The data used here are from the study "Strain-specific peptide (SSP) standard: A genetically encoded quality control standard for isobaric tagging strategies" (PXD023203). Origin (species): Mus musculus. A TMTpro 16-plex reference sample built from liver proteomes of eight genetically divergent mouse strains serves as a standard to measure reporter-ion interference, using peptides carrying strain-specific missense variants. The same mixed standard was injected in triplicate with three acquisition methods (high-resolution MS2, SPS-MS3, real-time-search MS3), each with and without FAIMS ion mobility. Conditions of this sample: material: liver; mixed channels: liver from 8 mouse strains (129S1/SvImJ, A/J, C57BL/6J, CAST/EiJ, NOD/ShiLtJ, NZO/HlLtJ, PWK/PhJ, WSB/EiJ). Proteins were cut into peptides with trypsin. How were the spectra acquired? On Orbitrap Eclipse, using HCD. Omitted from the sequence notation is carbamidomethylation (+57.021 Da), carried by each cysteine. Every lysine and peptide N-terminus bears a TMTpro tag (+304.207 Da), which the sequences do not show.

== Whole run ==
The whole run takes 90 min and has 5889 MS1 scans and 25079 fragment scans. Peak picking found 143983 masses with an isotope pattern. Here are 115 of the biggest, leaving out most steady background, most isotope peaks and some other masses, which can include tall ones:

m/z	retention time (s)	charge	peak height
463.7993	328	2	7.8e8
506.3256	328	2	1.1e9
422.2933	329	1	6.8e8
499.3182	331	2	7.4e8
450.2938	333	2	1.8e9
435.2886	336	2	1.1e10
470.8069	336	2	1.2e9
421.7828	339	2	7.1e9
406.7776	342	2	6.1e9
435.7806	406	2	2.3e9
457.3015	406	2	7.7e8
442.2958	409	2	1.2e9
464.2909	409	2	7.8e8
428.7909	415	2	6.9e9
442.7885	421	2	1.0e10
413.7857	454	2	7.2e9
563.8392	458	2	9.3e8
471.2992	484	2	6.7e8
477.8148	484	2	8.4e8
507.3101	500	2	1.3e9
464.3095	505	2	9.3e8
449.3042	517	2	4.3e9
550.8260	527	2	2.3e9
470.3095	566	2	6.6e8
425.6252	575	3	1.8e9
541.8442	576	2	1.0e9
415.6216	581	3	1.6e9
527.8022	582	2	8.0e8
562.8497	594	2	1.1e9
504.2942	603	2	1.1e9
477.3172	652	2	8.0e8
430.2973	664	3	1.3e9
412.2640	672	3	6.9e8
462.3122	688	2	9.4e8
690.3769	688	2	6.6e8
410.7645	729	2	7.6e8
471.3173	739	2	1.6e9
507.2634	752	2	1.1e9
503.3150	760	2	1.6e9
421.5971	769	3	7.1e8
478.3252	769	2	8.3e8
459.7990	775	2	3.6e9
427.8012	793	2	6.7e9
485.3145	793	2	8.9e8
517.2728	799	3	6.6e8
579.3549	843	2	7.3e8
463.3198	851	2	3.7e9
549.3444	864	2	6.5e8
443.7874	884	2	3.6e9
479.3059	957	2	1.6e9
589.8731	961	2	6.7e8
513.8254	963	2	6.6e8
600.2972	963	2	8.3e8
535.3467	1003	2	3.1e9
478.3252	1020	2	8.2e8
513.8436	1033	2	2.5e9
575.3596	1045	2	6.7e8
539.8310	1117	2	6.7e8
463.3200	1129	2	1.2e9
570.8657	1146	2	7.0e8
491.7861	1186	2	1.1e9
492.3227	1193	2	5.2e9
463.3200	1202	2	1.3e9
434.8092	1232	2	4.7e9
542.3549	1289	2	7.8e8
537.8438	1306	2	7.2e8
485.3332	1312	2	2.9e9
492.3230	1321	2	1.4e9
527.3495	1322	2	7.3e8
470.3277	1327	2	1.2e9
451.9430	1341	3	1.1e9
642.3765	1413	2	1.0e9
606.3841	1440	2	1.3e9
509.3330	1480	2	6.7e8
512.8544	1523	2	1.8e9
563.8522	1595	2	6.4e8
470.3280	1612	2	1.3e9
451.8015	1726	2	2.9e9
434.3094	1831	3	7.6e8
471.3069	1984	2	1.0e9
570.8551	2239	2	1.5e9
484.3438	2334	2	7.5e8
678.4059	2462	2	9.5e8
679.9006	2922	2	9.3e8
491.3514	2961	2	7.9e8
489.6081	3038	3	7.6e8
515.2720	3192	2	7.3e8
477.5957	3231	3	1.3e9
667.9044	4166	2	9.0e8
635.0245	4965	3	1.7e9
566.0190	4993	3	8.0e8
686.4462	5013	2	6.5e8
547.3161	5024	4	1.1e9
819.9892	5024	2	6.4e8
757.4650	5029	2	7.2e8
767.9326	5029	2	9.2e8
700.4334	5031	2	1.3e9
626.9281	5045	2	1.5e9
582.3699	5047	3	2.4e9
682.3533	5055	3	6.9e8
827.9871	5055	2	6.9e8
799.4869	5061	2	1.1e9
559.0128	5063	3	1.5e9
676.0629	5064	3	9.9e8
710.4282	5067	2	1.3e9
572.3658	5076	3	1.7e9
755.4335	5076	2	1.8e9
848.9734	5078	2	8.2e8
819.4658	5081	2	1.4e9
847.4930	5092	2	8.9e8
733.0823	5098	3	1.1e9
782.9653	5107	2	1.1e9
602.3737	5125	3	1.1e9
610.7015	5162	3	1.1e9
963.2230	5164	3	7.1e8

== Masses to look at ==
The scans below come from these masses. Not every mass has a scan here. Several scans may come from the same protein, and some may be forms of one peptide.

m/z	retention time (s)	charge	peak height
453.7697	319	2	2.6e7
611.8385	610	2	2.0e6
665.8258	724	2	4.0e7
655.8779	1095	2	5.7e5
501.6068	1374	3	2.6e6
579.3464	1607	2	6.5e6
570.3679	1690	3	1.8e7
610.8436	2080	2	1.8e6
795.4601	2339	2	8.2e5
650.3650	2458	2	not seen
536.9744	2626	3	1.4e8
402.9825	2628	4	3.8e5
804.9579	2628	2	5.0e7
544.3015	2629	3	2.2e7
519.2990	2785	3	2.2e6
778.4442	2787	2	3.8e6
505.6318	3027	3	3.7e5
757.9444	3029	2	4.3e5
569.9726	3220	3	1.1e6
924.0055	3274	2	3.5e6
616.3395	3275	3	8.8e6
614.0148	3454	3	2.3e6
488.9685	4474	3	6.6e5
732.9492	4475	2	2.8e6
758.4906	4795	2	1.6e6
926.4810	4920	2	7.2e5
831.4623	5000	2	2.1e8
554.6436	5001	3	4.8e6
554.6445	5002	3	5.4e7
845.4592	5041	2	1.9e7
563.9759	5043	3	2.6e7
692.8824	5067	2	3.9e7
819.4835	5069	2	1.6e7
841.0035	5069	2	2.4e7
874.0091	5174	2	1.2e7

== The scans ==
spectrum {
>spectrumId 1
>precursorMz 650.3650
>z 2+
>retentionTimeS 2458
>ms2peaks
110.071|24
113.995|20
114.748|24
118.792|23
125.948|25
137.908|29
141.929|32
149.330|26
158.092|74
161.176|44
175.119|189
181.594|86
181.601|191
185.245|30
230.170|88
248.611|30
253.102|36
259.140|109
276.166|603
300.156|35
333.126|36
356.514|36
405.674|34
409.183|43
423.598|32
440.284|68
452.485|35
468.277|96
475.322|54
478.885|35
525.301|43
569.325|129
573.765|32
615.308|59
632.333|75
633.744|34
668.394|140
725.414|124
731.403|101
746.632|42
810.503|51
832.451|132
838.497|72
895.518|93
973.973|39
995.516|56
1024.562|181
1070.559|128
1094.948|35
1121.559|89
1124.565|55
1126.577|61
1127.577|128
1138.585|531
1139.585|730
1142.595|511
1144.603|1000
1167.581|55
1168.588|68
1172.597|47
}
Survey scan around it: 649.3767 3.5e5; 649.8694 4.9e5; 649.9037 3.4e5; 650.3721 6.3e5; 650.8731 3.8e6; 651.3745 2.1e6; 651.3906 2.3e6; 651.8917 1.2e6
Peptide: YTVGLGQ[Deamidated]TR (0.99)
Source protein: Hydroxymethylglutaryl-CoA synthase, mitochondrial (Hmgcs2, P54869)
Fragment annotation:
158.092	y1-NH3
175.119	y1
259.140	y2-NH3
276.166	y2
300.156	internal LGQ[Deamidated]
440.284	a1
468.277	b1
569.325	b2
615.308	y6-NH3
632.333	y6
668.394	b3
725.414	b4
731.403	y7
810.503	a5
832.451	y8
838.497	b5
895.518	b6
1024.562	b7

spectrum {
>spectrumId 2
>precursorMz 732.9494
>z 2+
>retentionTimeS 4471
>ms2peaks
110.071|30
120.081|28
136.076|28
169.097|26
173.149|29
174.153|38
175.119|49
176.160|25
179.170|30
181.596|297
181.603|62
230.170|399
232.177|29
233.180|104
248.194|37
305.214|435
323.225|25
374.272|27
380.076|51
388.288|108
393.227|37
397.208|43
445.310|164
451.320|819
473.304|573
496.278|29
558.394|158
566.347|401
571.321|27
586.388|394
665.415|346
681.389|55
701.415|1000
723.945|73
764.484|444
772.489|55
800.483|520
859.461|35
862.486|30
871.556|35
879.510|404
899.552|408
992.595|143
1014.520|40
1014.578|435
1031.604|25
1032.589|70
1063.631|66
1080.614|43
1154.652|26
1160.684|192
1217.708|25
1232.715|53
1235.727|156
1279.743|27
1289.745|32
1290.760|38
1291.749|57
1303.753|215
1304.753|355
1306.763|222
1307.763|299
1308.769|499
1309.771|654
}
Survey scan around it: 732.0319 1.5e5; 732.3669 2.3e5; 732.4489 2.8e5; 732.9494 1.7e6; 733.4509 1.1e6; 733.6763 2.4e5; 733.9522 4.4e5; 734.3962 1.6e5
Peptide: PAIDVVDK (0.99)
Source protein: Retinoid-inducible serine carboxypeptidase (Scpep1, Q920A5)
Fragment annotation:
305.214	intact tag
374.272	a1
445.310	a2
451.320	y1
473.304	b2
558.394	a3
566.347	y2
586.388	b3
665.415	y3
701.415	b4
723.945	precursor-H2O++
764.484	y4
772.489	a5
800.483	b5
862.486	y5-NH3
871.556	a6
879.510	y5
899.552	b6
992.595	y6
1014.578	b7
1063.631	y7

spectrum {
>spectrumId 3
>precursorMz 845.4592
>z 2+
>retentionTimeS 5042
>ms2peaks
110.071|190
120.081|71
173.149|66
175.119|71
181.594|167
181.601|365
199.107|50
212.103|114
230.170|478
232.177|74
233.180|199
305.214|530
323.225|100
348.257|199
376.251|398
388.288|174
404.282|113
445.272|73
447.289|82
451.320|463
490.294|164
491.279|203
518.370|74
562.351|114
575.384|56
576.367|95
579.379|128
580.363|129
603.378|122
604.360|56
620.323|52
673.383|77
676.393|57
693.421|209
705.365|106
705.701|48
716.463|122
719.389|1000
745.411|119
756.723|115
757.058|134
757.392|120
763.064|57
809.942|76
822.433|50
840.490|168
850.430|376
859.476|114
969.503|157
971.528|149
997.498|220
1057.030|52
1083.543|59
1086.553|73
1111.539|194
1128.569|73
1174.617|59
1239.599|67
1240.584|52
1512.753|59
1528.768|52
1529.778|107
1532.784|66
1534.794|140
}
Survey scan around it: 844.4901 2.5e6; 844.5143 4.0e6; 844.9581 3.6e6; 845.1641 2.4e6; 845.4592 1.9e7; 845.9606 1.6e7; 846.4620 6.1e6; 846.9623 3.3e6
Peptide: AS[Formyl]LDMFNQK (0.90)
Source protein: Hydroxymethylglutaryl-CoA synthase, mitochondrial (Hmgcs2, P54869)
Fragment annotation:
120.081	imm(F)
305.214	intact tag
348.257	a1
376.251	b1
451.320	y1
491.279	b2
562.351	y2-NH3
576.367	a3
579.379	y2
604.360	b3
676.393	y3-NH3
693.421	y3
719.389	b4
822.433	a5
840.490	y4
850.430	b5
969.503	a6
971.528	y5
997.498	b6
1083.543	a7
1086.553	y6
1111.539	b7
1239.599	b8
1240.584	b8 isotope

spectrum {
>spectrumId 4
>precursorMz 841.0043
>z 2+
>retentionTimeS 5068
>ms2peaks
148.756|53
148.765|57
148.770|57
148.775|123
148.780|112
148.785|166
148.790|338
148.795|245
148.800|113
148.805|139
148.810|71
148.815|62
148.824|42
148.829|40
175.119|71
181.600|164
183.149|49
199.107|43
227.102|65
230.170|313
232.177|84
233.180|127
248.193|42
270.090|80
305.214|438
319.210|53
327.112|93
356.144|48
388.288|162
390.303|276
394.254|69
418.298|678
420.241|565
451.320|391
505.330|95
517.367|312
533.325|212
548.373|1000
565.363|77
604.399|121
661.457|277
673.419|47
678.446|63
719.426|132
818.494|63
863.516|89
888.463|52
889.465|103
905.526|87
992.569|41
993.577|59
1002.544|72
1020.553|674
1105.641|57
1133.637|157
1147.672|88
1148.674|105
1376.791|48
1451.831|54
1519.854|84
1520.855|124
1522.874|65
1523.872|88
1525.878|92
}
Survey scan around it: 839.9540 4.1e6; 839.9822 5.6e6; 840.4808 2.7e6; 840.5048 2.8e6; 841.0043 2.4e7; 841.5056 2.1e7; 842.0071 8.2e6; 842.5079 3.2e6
Peptide: LVSS[Formyl]VSDLPK (0.85) / none of these (0.15)
Source protein: Hydroxymethylglutaryl-CoA synthase, mitochondrial (Hmgcs2, P54869)
Fragment annotation:
305.214	intact tag
390.303	a1
418.298	b1
451.320	y1
517.367	b2
548.373	y2
604.399	b3
661.457	y3
719.426	b4
818.494	b5
863.516	y5
905.526	b6
992.569	a7
1002.544	b7-H2O
1020.553	b7
1105.641	a8
1133.637	b8

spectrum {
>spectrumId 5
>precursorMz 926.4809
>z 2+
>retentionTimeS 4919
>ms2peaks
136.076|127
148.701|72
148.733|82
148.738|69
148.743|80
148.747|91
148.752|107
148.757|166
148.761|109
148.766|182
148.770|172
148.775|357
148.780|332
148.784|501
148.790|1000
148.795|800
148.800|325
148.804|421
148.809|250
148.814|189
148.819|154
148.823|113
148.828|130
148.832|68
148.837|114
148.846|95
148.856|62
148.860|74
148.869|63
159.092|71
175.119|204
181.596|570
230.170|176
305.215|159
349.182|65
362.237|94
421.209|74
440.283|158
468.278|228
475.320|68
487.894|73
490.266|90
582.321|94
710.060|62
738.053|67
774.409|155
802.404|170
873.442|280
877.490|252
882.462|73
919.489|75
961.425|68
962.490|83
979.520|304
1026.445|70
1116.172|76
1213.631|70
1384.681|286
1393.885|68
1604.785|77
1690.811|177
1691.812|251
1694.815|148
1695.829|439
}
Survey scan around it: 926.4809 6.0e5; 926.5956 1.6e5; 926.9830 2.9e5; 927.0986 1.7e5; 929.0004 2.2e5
Peptide: YNGYAPSIGYLSSR (0.99)
Source protein: Tyrosine aminotransferase (Tat, Q8QZR1)
Fragment annotation:
136.076	imm(Y)
175.119	y1
305.215	intact tag
349.182	y3
440.283	a1
468.278	b1
490.266	y9++
582.321	b2
774.409	a4
802.404	b4
873.442	b5
882.462	y8
962.490	y9-NH3
979.520	y9
1213.631	y11
1384.681	y13

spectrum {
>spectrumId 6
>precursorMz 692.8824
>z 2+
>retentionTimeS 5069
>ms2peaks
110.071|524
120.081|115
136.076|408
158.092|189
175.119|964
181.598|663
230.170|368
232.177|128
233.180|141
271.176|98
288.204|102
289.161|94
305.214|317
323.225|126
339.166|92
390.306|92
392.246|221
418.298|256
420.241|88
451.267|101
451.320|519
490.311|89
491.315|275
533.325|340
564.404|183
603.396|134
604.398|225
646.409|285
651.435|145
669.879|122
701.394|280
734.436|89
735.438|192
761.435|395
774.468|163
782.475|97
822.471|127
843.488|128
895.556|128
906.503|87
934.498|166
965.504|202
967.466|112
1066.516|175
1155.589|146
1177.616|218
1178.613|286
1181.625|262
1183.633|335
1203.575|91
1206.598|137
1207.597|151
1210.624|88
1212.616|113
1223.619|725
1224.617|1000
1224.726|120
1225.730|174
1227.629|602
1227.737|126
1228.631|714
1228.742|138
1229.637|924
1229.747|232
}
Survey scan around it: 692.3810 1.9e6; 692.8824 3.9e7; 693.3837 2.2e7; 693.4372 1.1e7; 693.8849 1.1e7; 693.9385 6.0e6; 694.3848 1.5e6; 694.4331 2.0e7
Peptide: LS[Formyl]IQCYLR (0.90)
Source protein: Hydroxymethylglutaryl-CoA synthase, mitochondrial (Hmgcs2, P54869)
Fragment annotation:
136.076	imm(Y)
158.092	y1-NH3
175.119	y1
271.176	y2-NH3
288.204	y2
305.214	intact tag
390.306	a1
418.298	b1
451.267	y3
533.325	b2
646.409	b3
774.468	b4
906.503	a5
934.498	b5
967.466	y7

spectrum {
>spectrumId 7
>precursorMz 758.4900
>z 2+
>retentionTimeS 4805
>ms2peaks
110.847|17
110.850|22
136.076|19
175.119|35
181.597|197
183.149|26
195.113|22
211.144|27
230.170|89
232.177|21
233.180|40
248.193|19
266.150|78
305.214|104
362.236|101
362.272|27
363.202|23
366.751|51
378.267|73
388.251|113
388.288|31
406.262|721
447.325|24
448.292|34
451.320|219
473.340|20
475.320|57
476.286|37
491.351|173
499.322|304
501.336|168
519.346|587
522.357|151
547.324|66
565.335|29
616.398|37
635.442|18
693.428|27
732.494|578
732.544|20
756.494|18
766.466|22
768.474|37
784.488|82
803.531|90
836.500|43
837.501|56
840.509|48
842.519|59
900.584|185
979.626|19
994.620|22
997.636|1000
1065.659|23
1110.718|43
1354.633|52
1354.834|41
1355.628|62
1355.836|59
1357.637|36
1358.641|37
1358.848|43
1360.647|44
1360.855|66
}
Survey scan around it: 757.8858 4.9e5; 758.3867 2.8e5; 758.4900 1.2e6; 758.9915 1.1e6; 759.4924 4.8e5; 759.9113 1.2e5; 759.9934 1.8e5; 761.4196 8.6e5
Peptide: TIPPAPLAK (0.99)
Source protein: Hydroxymethylglutaryl-CoA synthase, mitochondrial (Hmgcs2, P54869)
Fragment annotation:
183.149	internal IP-CO
195.113	internal PP
211.144	internal IP
266.150	internal PPA
305.214	intact tag
363.202	internal PPAP
366.751	y4++
378.267	a1
406.262	b1
451.320	y1
476.286	internal PPAPL
491.351	a2
499.322	y7++
501.336	b2-H2O
519.346	b2
522.357	y2
547.324	internal PPAPLA
616.398	b3
635.442	y3
732.494	y4
756.494	a5
784.488	b5
803.531	y5
900.584	y6
994.620	b7
997.636	y7
1065.659	b8
1110.718	y8

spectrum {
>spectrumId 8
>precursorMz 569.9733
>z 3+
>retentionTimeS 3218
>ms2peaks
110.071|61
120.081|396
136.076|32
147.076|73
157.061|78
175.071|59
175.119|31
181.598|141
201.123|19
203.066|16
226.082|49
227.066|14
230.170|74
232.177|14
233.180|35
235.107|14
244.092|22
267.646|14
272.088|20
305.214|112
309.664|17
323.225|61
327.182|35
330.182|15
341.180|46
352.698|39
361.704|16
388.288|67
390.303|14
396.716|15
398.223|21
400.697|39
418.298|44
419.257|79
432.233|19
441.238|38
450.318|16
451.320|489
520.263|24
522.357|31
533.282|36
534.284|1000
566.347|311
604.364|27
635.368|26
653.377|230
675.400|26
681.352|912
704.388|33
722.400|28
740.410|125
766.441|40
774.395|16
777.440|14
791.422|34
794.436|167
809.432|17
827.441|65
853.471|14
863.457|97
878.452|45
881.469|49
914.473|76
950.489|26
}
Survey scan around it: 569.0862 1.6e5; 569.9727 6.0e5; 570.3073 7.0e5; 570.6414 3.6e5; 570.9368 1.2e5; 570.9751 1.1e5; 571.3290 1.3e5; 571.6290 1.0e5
Peptide: NDFLSSSSDK (0.99)
Source protein: Hydroxymethylglutaryl-CoA synthase, mitochondrial (Hmgcs2, P54869)
Fragment annotation:
120.081	imm(F)
147.076	internal SS-CO
157.061	internal SS-H2O
175.071	internal SS
201.123	internal LS
203.066	internal SD
305.214	intact tag
361.704	y4-H2O++
419.257	b1
451.320	y1
534.284	b2
566.347	y2
635.368	y3-H2O
653.377	y3
681.352	b3
722.400	y4-H2O
740.410	y4
766.441	a4
794.436	b4
809.432	y5-H2O
827.441	y5
853.471	a5
863.457	b5-H2O
881.469	b5
914.473	y6
950.489	b6-H2O

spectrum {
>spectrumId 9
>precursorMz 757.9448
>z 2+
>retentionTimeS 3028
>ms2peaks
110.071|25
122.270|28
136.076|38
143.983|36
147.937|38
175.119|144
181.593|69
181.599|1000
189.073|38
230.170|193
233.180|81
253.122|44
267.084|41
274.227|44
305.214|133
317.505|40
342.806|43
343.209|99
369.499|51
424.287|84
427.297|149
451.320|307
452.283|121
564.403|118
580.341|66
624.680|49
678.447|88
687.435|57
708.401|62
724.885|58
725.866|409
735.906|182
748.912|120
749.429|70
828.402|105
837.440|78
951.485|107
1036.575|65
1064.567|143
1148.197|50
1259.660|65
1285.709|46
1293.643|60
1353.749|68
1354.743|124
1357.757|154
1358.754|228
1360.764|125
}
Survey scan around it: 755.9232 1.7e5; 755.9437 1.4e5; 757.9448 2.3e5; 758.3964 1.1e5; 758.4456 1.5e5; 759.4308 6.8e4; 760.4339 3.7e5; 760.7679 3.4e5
Peptide: FQQENLK (0.90)
Source protein: Phosphoinositide 3-kinase adapter protein 1 (Pik3ap1, Q9EQ32)
Fragment annotation:
305.214	intact tag
424.287	a1
451.320	y1
452.283	b1
564.403	y2
580.341	b2
678.447	y3
708.401	b3
749.429	precursor-NH3++
837.440	b4
951.485	b5
1036.575	a6
1064.567	b6

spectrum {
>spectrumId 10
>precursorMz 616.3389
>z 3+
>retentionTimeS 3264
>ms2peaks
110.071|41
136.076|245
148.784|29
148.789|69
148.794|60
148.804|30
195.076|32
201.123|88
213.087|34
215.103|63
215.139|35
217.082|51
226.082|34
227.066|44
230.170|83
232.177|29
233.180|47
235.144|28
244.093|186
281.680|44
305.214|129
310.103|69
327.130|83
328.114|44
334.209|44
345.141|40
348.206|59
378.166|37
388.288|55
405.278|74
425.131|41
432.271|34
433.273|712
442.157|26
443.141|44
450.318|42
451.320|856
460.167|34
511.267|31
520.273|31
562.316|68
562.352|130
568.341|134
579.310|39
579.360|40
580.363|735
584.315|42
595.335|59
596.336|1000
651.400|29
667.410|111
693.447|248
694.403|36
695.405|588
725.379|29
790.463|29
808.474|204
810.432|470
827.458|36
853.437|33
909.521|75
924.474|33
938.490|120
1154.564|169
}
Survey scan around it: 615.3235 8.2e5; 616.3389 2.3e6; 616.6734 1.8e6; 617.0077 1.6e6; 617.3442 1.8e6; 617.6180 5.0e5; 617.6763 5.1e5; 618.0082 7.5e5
Peptide: QYVDQTDLEK (0.99)
Source protein: Hydroxymethylglutaryl-CoA synthase, mitochondrial (Hmgcs2, P54869)
Fragment annotation:
136.076	imm(Y)
215.103	internal VD
217.082	internal TD
244.093	internal DQ
281.680	y2-H2O++
305.214	intact tag
327.130	internal DQT-H2O
345.141	internal DQT
378.166	internal YVD
405.278	a1
433.273	b1
451.320	y1
460.167	internal DQTD
562.352	y2-H2O
568.341	a2
579.310	b2-NH3
580.363	y2
596.336	b2
667.410	a3
693.447	y3
695.405	b3
790.463	y4-H2O
808.474	y4
810.432	b4
909.521	y5
938.490	b5
1154.564	b7

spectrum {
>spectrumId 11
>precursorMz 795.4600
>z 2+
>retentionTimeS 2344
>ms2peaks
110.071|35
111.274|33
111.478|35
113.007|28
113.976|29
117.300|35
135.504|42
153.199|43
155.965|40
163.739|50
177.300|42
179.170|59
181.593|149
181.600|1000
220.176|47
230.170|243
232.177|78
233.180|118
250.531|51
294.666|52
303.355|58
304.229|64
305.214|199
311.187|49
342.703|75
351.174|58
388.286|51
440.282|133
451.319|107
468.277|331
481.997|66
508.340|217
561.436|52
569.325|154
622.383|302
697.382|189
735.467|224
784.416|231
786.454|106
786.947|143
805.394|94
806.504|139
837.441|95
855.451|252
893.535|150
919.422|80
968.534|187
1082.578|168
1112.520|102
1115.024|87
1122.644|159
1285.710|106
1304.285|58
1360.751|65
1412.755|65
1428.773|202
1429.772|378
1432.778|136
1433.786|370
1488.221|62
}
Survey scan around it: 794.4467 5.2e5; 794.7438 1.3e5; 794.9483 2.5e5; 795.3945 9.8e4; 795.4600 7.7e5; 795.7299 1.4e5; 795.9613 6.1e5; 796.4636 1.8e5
Peptide: YTQSALNGK (0.99)
Source protein: Metalloreductase STEAP4 (Steap4, Q923B6)
Fragment annotation:
305.214	intact tag
440.282	a1
451.319	y1
468.277	b1
508.340	y2
569.325	b2
622.383	y3
697.382	b3
735.467	y4
784.416	b4
786.454	precursor-H2O++
786.947	precursor-NH3++
806.504	y5
837.441	b5-H2O
855.451	b5
893.535	y6
968.534	b6
1082.578	b7
1122.644	y8

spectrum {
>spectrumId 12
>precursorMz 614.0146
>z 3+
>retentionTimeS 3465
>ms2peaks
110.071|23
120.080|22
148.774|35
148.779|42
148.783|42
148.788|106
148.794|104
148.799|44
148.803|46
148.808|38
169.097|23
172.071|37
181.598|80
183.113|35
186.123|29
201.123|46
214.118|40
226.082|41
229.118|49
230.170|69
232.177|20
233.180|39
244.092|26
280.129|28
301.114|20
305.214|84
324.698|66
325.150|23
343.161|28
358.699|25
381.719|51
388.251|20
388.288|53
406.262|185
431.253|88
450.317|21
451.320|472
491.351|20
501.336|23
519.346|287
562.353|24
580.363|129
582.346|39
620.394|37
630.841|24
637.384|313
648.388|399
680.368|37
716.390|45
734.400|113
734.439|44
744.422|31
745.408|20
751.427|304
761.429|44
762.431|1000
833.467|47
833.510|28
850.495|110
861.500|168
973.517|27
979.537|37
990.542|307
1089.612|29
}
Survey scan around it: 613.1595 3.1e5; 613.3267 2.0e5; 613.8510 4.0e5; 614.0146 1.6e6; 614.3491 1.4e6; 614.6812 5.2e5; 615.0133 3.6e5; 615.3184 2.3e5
Peptide: TLENVEVNGEK (0.99)
Source protein: Peptidyl-prolyl cis-trans isomerase D (Ppid, Q9CR16)
Fragment annotation:
172.071	internal NG
186.123	internal NV-CO
201.123	internal VE-CO
214.118	internal NV
226.082	internal EN-H2O
229.118	internal VE
244.092	internal EN
301.114	internal NGE
305.214	intact tag
325.150	internal ENV-H2O
343.161	internal ENV
406.262	b1
451.320	y1
491.351	a2
501.336	b2-H2O
519.346	b2
562.353	y2-H2O
580.363	y2
620.394	a3
637.384	y3
648.388	b3
734.400	y4-NH3
734.439	a4
744.422	b4-H2O
745.408	b4-NH3
751.427	y4
762.431	b4
833.467	y5-NH3
833.510	a5
850.495	y5
861.500	b5
973.517	b6-NH3
979.537	y6
990.542	b6
1089.612	b7

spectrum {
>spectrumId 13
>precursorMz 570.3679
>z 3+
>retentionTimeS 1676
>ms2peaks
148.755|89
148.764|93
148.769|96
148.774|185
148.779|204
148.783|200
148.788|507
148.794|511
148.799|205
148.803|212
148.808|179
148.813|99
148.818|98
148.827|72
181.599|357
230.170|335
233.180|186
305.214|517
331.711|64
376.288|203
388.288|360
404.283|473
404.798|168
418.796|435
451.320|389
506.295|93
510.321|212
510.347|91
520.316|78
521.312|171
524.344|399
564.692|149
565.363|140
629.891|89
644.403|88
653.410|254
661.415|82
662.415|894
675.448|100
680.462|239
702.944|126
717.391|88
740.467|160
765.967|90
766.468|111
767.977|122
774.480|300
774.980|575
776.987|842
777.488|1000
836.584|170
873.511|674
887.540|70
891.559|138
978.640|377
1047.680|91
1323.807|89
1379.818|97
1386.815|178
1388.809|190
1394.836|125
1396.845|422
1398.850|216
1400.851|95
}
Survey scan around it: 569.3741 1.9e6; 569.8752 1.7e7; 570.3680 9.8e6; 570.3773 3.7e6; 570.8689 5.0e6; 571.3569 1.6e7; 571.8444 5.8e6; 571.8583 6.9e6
Peptide: VKPNPNK (0.98)
Source protein: Tyrosine aminotransferase (Tat, Q8QZR1)
Fragment annotation:
305.214	intact tag
331.711	y3++
376.288	a1
404.283	b1
418.796	b2++
451.320	y1
524.344	b4++
564.692	precursor-NH3+++
565.363	y2
629.891	b6++
644.403	y3-H2O
653.410	y6++
662.415	y3
836.584	b2
873.511	y5
1047.680	b4

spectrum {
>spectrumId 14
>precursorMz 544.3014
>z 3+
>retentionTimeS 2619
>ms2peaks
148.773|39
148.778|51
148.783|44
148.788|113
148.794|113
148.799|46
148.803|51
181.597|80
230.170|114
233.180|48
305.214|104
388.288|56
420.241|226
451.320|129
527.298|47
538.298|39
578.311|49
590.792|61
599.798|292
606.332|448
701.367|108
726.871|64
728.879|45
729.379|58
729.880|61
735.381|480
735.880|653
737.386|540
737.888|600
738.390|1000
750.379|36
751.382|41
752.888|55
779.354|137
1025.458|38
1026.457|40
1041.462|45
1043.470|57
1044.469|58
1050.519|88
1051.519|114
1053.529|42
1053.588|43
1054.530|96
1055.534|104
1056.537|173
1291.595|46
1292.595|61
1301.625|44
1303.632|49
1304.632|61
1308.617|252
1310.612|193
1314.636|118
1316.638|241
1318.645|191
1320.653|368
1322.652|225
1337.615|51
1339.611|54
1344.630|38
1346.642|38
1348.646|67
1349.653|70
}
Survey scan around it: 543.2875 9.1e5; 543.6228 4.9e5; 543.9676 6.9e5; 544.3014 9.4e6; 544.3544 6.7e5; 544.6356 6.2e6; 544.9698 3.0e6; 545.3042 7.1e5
Peptide: not identified

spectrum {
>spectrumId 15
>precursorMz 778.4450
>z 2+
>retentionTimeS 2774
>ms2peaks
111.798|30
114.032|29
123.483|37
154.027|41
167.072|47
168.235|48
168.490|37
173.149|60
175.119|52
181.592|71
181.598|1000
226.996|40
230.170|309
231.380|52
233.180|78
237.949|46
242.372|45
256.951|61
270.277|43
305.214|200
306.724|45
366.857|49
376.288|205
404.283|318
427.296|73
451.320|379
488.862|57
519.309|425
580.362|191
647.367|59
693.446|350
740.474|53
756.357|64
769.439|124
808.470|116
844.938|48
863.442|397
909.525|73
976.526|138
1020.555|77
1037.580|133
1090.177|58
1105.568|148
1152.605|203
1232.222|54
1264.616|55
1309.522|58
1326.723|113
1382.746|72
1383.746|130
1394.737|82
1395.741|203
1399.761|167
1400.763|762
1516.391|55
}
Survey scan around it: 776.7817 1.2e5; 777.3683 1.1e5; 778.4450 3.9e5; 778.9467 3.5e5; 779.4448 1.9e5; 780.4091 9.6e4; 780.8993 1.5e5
Relative to scan 10, the neutral mass is about 291.12 Da lighter. Shared peaks include scan 10's y1, y2, y3, y4 and y5. Shifted by that mass: scan 10's b3 to 404.283 (b1 here), b4 to 519.309 (b2 here), b5 to 647.367 (b3 here), b7 to 863.442 (b5 here).
Peptide: VDQTDLEK (0.99)
Source protein: Hydroxymethylglutaryl-CoA synthase, mitochondrial (Hmgcs2, P54869)
Fragment annotation:
305.214	intact tag
376.288	a1
404.283	b1
451.320	y1
519.309	b2
580.362	y2
647.367	b3
693.446	y3
769.439	precursor-H2O++
808.470	y4
863.442	b5
909.525	y5
976.526	b6
1020.555	y6-NH3
1037.580	y6
1105.568	b7
1152.605	y7

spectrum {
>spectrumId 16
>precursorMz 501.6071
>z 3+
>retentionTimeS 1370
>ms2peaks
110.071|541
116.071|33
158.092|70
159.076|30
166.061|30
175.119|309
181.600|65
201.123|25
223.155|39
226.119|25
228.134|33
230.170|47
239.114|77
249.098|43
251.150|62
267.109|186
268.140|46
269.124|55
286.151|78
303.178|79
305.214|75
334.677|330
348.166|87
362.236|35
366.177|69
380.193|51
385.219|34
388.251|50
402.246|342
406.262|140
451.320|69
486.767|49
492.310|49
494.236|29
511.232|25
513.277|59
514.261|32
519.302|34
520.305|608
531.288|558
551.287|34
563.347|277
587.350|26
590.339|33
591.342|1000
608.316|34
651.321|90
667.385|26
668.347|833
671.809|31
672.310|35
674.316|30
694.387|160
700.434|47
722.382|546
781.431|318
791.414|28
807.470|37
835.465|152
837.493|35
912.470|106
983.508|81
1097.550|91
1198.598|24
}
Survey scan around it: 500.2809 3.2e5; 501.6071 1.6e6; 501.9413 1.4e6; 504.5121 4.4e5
Peptide: TNAMIHEVQR (0.99)
Source protein: Cytochrome P450 2C54 (Cyp2c54, Q6XVG2)
Fragment annotation:
110.071	imm(H)
158.092	y1-NH3
175.119	y1
223.155	internal IH-CO
228.134	internal VQ
239.114	internal HE-CO
249.098	internal HE-H2O
251.150	internal IH
267.109	internal HE
286.151	y2-NH3
303.178	y2
305.214	intact tag
334.677	y5++
348.166	internal HEV-H2O
366.177	internal HEV
380.193	internal IHE
385.219	y3-NH3
402.246	y3
406.262	b1
486.767	b6++
492.310	a2
494.236	internal HEVQ
511.232	internal MIHE
513.277	y4-H2O
514.261	y4-NH3
520.305	b2
531.288	y4
551.287	b7++
563.347	a3
591.342	b3
651.321	y5-NH3
668.347	y5
694.387	a4
722.382	b4
781.431	y6
807.470	a5
835.465	b5
912.470	y7
983.508	y8
1097.550	y9

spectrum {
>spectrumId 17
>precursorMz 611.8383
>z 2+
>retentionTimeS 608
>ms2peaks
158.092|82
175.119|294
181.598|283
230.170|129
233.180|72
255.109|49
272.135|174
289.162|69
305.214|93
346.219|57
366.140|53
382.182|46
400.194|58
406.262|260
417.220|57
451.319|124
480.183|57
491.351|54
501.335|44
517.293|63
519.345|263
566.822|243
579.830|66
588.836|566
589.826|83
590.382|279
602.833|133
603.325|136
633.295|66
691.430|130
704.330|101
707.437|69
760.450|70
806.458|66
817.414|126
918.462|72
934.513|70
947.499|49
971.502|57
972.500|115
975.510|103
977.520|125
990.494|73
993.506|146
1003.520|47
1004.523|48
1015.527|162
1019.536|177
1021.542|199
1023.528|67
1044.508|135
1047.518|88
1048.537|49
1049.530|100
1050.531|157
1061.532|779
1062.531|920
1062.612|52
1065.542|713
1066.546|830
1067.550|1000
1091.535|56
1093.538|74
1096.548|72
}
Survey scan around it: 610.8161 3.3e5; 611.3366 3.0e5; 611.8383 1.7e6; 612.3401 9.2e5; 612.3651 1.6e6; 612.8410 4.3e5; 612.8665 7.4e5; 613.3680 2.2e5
Peptide: TIATS[Formyl]QNR (0.85) / none of these (0.15)
Source protein: Prohibitin-2 (Phb2, O35129)
Fragment annotation:
158.092	y1-NH3
175.119	y1
272.135	y2-NH3
289.162	y2
305.214	intact tag
400.194	y3-NH3
406.262	b1
417.220	y3
491.351	a2
501.335	b2-H2O
519.345	b2
590.382	b3
602.833	precursor-H2O++
603.325	precursor-NH3++
633.295	y5
691.430	b4
704.330	y6
806.458	b5
817.414	y7
934.513	b6

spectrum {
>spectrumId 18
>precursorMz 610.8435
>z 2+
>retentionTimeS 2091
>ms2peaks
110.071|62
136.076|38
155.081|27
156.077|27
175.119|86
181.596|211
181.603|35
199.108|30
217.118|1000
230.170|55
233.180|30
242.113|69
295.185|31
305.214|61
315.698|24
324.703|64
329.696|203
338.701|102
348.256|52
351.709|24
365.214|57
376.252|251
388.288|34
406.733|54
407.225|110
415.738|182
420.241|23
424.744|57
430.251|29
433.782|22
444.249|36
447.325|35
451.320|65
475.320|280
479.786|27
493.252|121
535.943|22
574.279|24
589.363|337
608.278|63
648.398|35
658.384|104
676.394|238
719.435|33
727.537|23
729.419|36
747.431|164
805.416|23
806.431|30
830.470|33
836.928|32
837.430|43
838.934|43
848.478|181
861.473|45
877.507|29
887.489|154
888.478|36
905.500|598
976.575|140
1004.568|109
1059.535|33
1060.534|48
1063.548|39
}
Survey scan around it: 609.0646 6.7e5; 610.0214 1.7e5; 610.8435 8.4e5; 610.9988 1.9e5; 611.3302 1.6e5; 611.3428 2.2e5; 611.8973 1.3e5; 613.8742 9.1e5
Peptide: AVNSATGVPT (0.99)
Source protein: Polyadenylate-binding protein 1 (Pabpc1, P29341)
Fragment annotation:
199.108	y2-H2O
217.118	y2
305.214	intact tag
348.256	a1
376.252	b1
447.325	a2
475.320	b2
589.363	b3
648.398	a4
658.384	b4-H2O
676.394	b4
719.435	a5
729.419	b5-H2O
747.431	b5
830.470	b6-H2O
848.478	b6
877.507	a7
887.489	b7-H2O
888.478	b7-NH3
905.500	b7
976.575	a8
1004.568	b8

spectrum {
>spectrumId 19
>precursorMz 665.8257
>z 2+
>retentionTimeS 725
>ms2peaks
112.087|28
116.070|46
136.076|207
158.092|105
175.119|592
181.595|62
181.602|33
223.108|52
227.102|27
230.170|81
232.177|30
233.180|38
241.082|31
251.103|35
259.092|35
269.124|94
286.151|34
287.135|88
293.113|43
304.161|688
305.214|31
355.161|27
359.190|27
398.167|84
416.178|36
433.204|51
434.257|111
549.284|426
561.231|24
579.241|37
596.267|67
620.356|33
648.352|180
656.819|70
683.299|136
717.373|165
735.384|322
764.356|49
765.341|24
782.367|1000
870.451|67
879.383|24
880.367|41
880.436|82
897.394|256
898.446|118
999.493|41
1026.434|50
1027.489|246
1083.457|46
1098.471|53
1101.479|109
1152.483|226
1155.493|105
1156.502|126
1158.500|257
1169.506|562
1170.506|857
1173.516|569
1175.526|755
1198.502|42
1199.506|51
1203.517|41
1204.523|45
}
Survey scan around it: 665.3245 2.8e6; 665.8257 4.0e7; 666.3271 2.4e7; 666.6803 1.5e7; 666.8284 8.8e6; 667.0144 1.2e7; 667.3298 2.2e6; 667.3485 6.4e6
Peptide: EDVSYEER (0.99)
Source protein: Heme-binding protein 1 (Hebp1, Q9R257)
Fragment annotation:
112.087	imm(R-NH3)
136.076	imm(Y)
158.092	y1-NH3
175.119	y1
223.108	internal SY-CO
241.082	internal EE-H2O
251.103	internal SY
259.092	internal EE
286.151	y2-H2O
287.135	y2-NH3
293.113	internal YE
304.161	y2
305.214	intact tag
416.178	y3-NH3
433.204	y3
434.257	b1
549.284	b2
579.241	y4-NH3
596.267	y4
620.356	a3
648.352	b3
656.819	precursor-H2O++
683.299	y5
717.373	b4-H2O
735.384	b4
764.356	y6-H2O
765.341	y6-NH3
782.367	y6
870.451	a5
879.383	y7-H2O
880.367	y7-NH3
880.436	b5-H2O
897.394	y7
898.446	b5
999.493	a6
1027.489	b6

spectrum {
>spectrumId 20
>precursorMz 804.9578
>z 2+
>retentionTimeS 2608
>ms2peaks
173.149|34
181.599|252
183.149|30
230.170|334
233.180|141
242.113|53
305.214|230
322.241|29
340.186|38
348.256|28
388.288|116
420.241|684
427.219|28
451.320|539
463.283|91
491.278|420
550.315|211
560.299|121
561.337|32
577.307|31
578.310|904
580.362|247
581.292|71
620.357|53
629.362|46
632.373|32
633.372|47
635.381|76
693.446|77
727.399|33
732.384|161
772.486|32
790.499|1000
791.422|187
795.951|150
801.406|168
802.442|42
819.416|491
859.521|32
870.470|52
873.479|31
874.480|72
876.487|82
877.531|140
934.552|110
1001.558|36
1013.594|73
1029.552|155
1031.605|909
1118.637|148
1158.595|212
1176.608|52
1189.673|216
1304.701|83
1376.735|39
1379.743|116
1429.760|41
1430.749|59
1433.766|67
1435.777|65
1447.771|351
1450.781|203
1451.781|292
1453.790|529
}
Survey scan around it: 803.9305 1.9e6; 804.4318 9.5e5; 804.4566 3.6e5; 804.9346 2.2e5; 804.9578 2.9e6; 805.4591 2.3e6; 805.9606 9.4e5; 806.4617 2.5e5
Peptide: DASPGSPLEK (0.99)
Source protein: Hydroxymethylglutaryl-CoA synthase, mitochondrial (Hmgcs2, P54869)
Fragment annotation:
242.113	internal SPG
305.214	intact tag
340.186	internal PLE
420.241	b1
427.219	internal SPLE
451.320	y1
463.283	a2
491.278	b2
550.315	a3
560.299	b3-H2O
578.310	b3
580.362	y2
581.292	internal PGSPLE
693.446	y3
732.384	b5
772.486	y4-H2O
790.499	y4
791.422	a6
795.951	precursor-H2O++
801.406	b6-H2O
819.416	b6
859.521	y5-H2O
877.531	y5
934.552	y6
1001.558	a8
1013.594	y7-H2O
1029.552	b8
1031.605	y7
1118.637	y8
1158.595	b9
1189.673	y9

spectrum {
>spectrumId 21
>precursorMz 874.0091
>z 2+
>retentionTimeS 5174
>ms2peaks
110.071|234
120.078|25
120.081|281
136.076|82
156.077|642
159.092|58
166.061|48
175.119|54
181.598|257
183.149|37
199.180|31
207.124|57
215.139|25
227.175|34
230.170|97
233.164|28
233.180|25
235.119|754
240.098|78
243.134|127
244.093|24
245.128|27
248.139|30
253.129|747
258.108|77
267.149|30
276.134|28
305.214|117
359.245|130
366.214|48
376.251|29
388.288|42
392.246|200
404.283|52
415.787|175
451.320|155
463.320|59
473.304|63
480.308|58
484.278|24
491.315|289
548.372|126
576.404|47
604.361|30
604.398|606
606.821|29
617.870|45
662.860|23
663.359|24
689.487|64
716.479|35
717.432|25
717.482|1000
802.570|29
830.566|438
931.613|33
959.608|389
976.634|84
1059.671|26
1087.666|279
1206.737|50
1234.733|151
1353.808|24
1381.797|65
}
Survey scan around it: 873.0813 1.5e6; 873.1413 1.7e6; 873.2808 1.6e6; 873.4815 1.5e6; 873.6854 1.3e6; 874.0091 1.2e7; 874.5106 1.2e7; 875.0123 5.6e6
Peptide: SVLLLEQFFLPH (0.99)
Source protein: Peroxisomal sarcosine oxidase (Pipox, Q9D826)
Fragment annotation:
110.071	imm(H)
120.081	imm(F)
156.077	y1
199.180	internal LL-CO
215.139	internal LE-CO
227.175	internal LL
235.119	y2-H2O
240.098	internal EQ-H2O
243.134	internal LE
248.139	internal QF-CO
253.129	y2
258.108	internal EQ
276.134	internal QF
305.214	intact tag
366.214	y3
392.246	b1
463.320	a2
473.304	b2-H2O
484.278	internal LLEQ
491.315	b2
576.404	a3
604.398	b3
689.487	a4
717.482	b4
802.570	a5
830.566	b5
931.613	a6
959.608	b6
1059.671	a7
1087.666	b7
1206.737	a8
1234.733	b8
1353.808	a9
1381.797	b9

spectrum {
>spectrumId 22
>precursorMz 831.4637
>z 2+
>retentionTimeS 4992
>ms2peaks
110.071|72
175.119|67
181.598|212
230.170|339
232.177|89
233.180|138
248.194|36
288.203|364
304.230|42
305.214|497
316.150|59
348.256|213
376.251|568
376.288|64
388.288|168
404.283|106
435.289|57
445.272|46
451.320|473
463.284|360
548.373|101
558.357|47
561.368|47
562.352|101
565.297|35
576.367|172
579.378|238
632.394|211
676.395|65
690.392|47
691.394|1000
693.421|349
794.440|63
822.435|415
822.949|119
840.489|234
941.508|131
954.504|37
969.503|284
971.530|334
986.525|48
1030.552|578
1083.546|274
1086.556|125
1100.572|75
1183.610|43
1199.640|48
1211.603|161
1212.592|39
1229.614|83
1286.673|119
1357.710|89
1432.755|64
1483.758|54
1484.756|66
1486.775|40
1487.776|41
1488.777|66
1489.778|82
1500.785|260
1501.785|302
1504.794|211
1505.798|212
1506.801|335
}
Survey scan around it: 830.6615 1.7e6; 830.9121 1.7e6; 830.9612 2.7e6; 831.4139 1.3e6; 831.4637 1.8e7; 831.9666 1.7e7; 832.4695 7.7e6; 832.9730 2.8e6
Compared with scan 3, the neutral mass is about 27.99 Da lighter. Shared peaks include scan 3's b1, y1, y2, y3, y4, y5 and y6. Shifted by that mass: that scan's b2 to 463.284, b3 to 576.367, b4 to 691.394, b5 to 822.435, b6 to 969.503.
Peptide: ASLDMFNQK (0.99)
Source protein: Hydroxymethylglutaryl-CoA synthase, mitochondrial (Hmgcs2, P54869)
Fragment annotation:
305.214	intact tag
316.150	internal SLD
348.256	a1
376.251	b1
435.289	a2
445.272	b2-H2O
451.320	y1
463.284	b2
548.373	a3
558.357	b3-H2O
561.368	y2-H2O
562.352	y2-NH3
576.367	b3
579.378	y2
676.395	y3-NH3
691.394	b4
693.421	y3
794.440	a5
822.435	b5
822.949	precursor-NH3++
840.489	y4
941.508	a6
954.504	y5-NH3
969.503	b6
971.530	y5
1083.546	b7
1086.556	y6
1183.610	a8
1199.640	y7
1211.603	b8
1212.592	b8 isotope
1286.673	y8

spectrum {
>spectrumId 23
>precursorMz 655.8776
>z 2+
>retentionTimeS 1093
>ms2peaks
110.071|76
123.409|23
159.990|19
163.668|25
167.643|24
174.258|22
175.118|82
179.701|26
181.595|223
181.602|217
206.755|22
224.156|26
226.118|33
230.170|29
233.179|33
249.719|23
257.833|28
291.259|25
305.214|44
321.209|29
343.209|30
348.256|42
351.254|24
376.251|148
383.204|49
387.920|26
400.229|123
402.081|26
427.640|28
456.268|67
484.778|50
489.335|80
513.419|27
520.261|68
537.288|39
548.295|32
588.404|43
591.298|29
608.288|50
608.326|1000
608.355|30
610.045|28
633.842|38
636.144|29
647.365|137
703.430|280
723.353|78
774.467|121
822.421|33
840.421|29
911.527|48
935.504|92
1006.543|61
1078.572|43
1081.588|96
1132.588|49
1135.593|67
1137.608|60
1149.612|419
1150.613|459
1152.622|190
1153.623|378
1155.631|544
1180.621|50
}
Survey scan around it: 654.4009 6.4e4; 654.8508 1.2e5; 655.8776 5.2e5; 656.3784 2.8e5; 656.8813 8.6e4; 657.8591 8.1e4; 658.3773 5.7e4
Peptide: ALVDAHGPAR (0.99)
Source protein: Hydroxyproline dehydrogenase (Prodh2, Q8VCZ9)
Fragment annotation:
110.071	imm(H)
175.118	y1
226.118	internal GPA
305.214	intact tag
343.209	y3
348.256	a1
376.251	b1
383.204	y4-NH3
400.229	y4
456.268	b6++
484.778	b7++
489.335	b2
520.261	y5-NH3
537.288	y5
588.404	b3
591.298	y6-NH3
608.326	y6
647.365	precursor-NH3++
703.430	b4
723.353	y7
774.467	b5
822.421	y8
911.527	b6
935.504	y9

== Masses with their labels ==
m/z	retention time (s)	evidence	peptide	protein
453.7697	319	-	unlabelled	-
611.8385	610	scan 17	TIATS[Formyl]QNR	Phb2
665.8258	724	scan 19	EDVSYEER	Hebp1
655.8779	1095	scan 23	ALVDAHGPAR	Prodh2
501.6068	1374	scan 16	TNAMIHEVQR	Cyp2c54
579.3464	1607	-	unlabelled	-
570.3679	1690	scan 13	VKPNPNK	Tat
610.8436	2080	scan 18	AVNSATGVPT	Pabpc1
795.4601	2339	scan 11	YTQSALNGK	Steap4
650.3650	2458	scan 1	YTVGLGQ[Deamidated]TR	Hmgcs2
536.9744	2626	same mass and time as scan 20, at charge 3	DASPGSPLEK	Hmgcs2
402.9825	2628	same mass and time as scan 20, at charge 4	DASPGSPLEK	Hmgcs2
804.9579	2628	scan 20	DASPGSPLEK	Hmgcs2
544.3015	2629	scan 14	unlabelled	-
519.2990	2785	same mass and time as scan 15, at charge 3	VDQTDLEK	Hmgcs2
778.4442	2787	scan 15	VDQTDLEK	Hmgcs2
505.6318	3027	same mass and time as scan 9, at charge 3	FQQENLK	Pik3ap1
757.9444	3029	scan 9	FQQENLK	Pik3ap1
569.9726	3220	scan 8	NDFLSSSSDK	Hmgcs2
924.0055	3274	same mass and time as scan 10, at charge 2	QYVDQTDLEK	Hmgcs2
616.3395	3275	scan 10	QYVDQTDLEK	Hmgcs2
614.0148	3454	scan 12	TLENVEVNGEK	Ppid
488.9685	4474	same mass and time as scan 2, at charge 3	PAIDVVDK	Scpep1
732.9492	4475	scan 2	PAIDVVDK	Scpep1
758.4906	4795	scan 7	TIPPAPLAK	Hmgcs2
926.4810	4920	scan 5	YNGYAPSIGYLSSR	Tat
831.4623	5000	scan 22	ASLDMFNQK	Hmgcs2
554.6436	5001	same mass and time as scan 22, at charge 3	ASLDMFNQK	Hmgcs2
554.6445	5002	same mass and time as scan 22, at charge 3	ASLDMFNQK	Hmgcs2
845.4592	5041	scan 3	AS[Formyl]LDMFNQK	Hmgcs2
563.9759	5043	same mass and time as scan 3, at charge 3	AS[Formyl]LDMFNQK	Hmgcs2
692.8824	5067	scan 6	LS[Formyl]IQCYLR	Hmgcs2
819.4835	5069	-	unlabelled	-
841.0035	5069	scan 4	LVSS[Formyl]VSDLPK	Hmgcs2
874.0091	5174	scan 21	SVLLLEQFFLPH	Pipox

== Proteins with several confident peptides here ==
- Scans 1, 3, 4, 6, 7, 8, 10, 15, 20 and 22: 9 peptides of Hydroxymethylglutaryl-CoA synthase, mitochondrial (Hmgcs2, P54869). These scans cover residues 38-46, 66-75, 84-92, 257-264, 318-327, 359-367 and 428-447 of its 508 residues.
- Scans 5 and 13: 2 peptides of Tyrosine aminotransferase (Tat, Q8QZR1). These scans cover residues 65-71 and 106-119 of its 454 residues.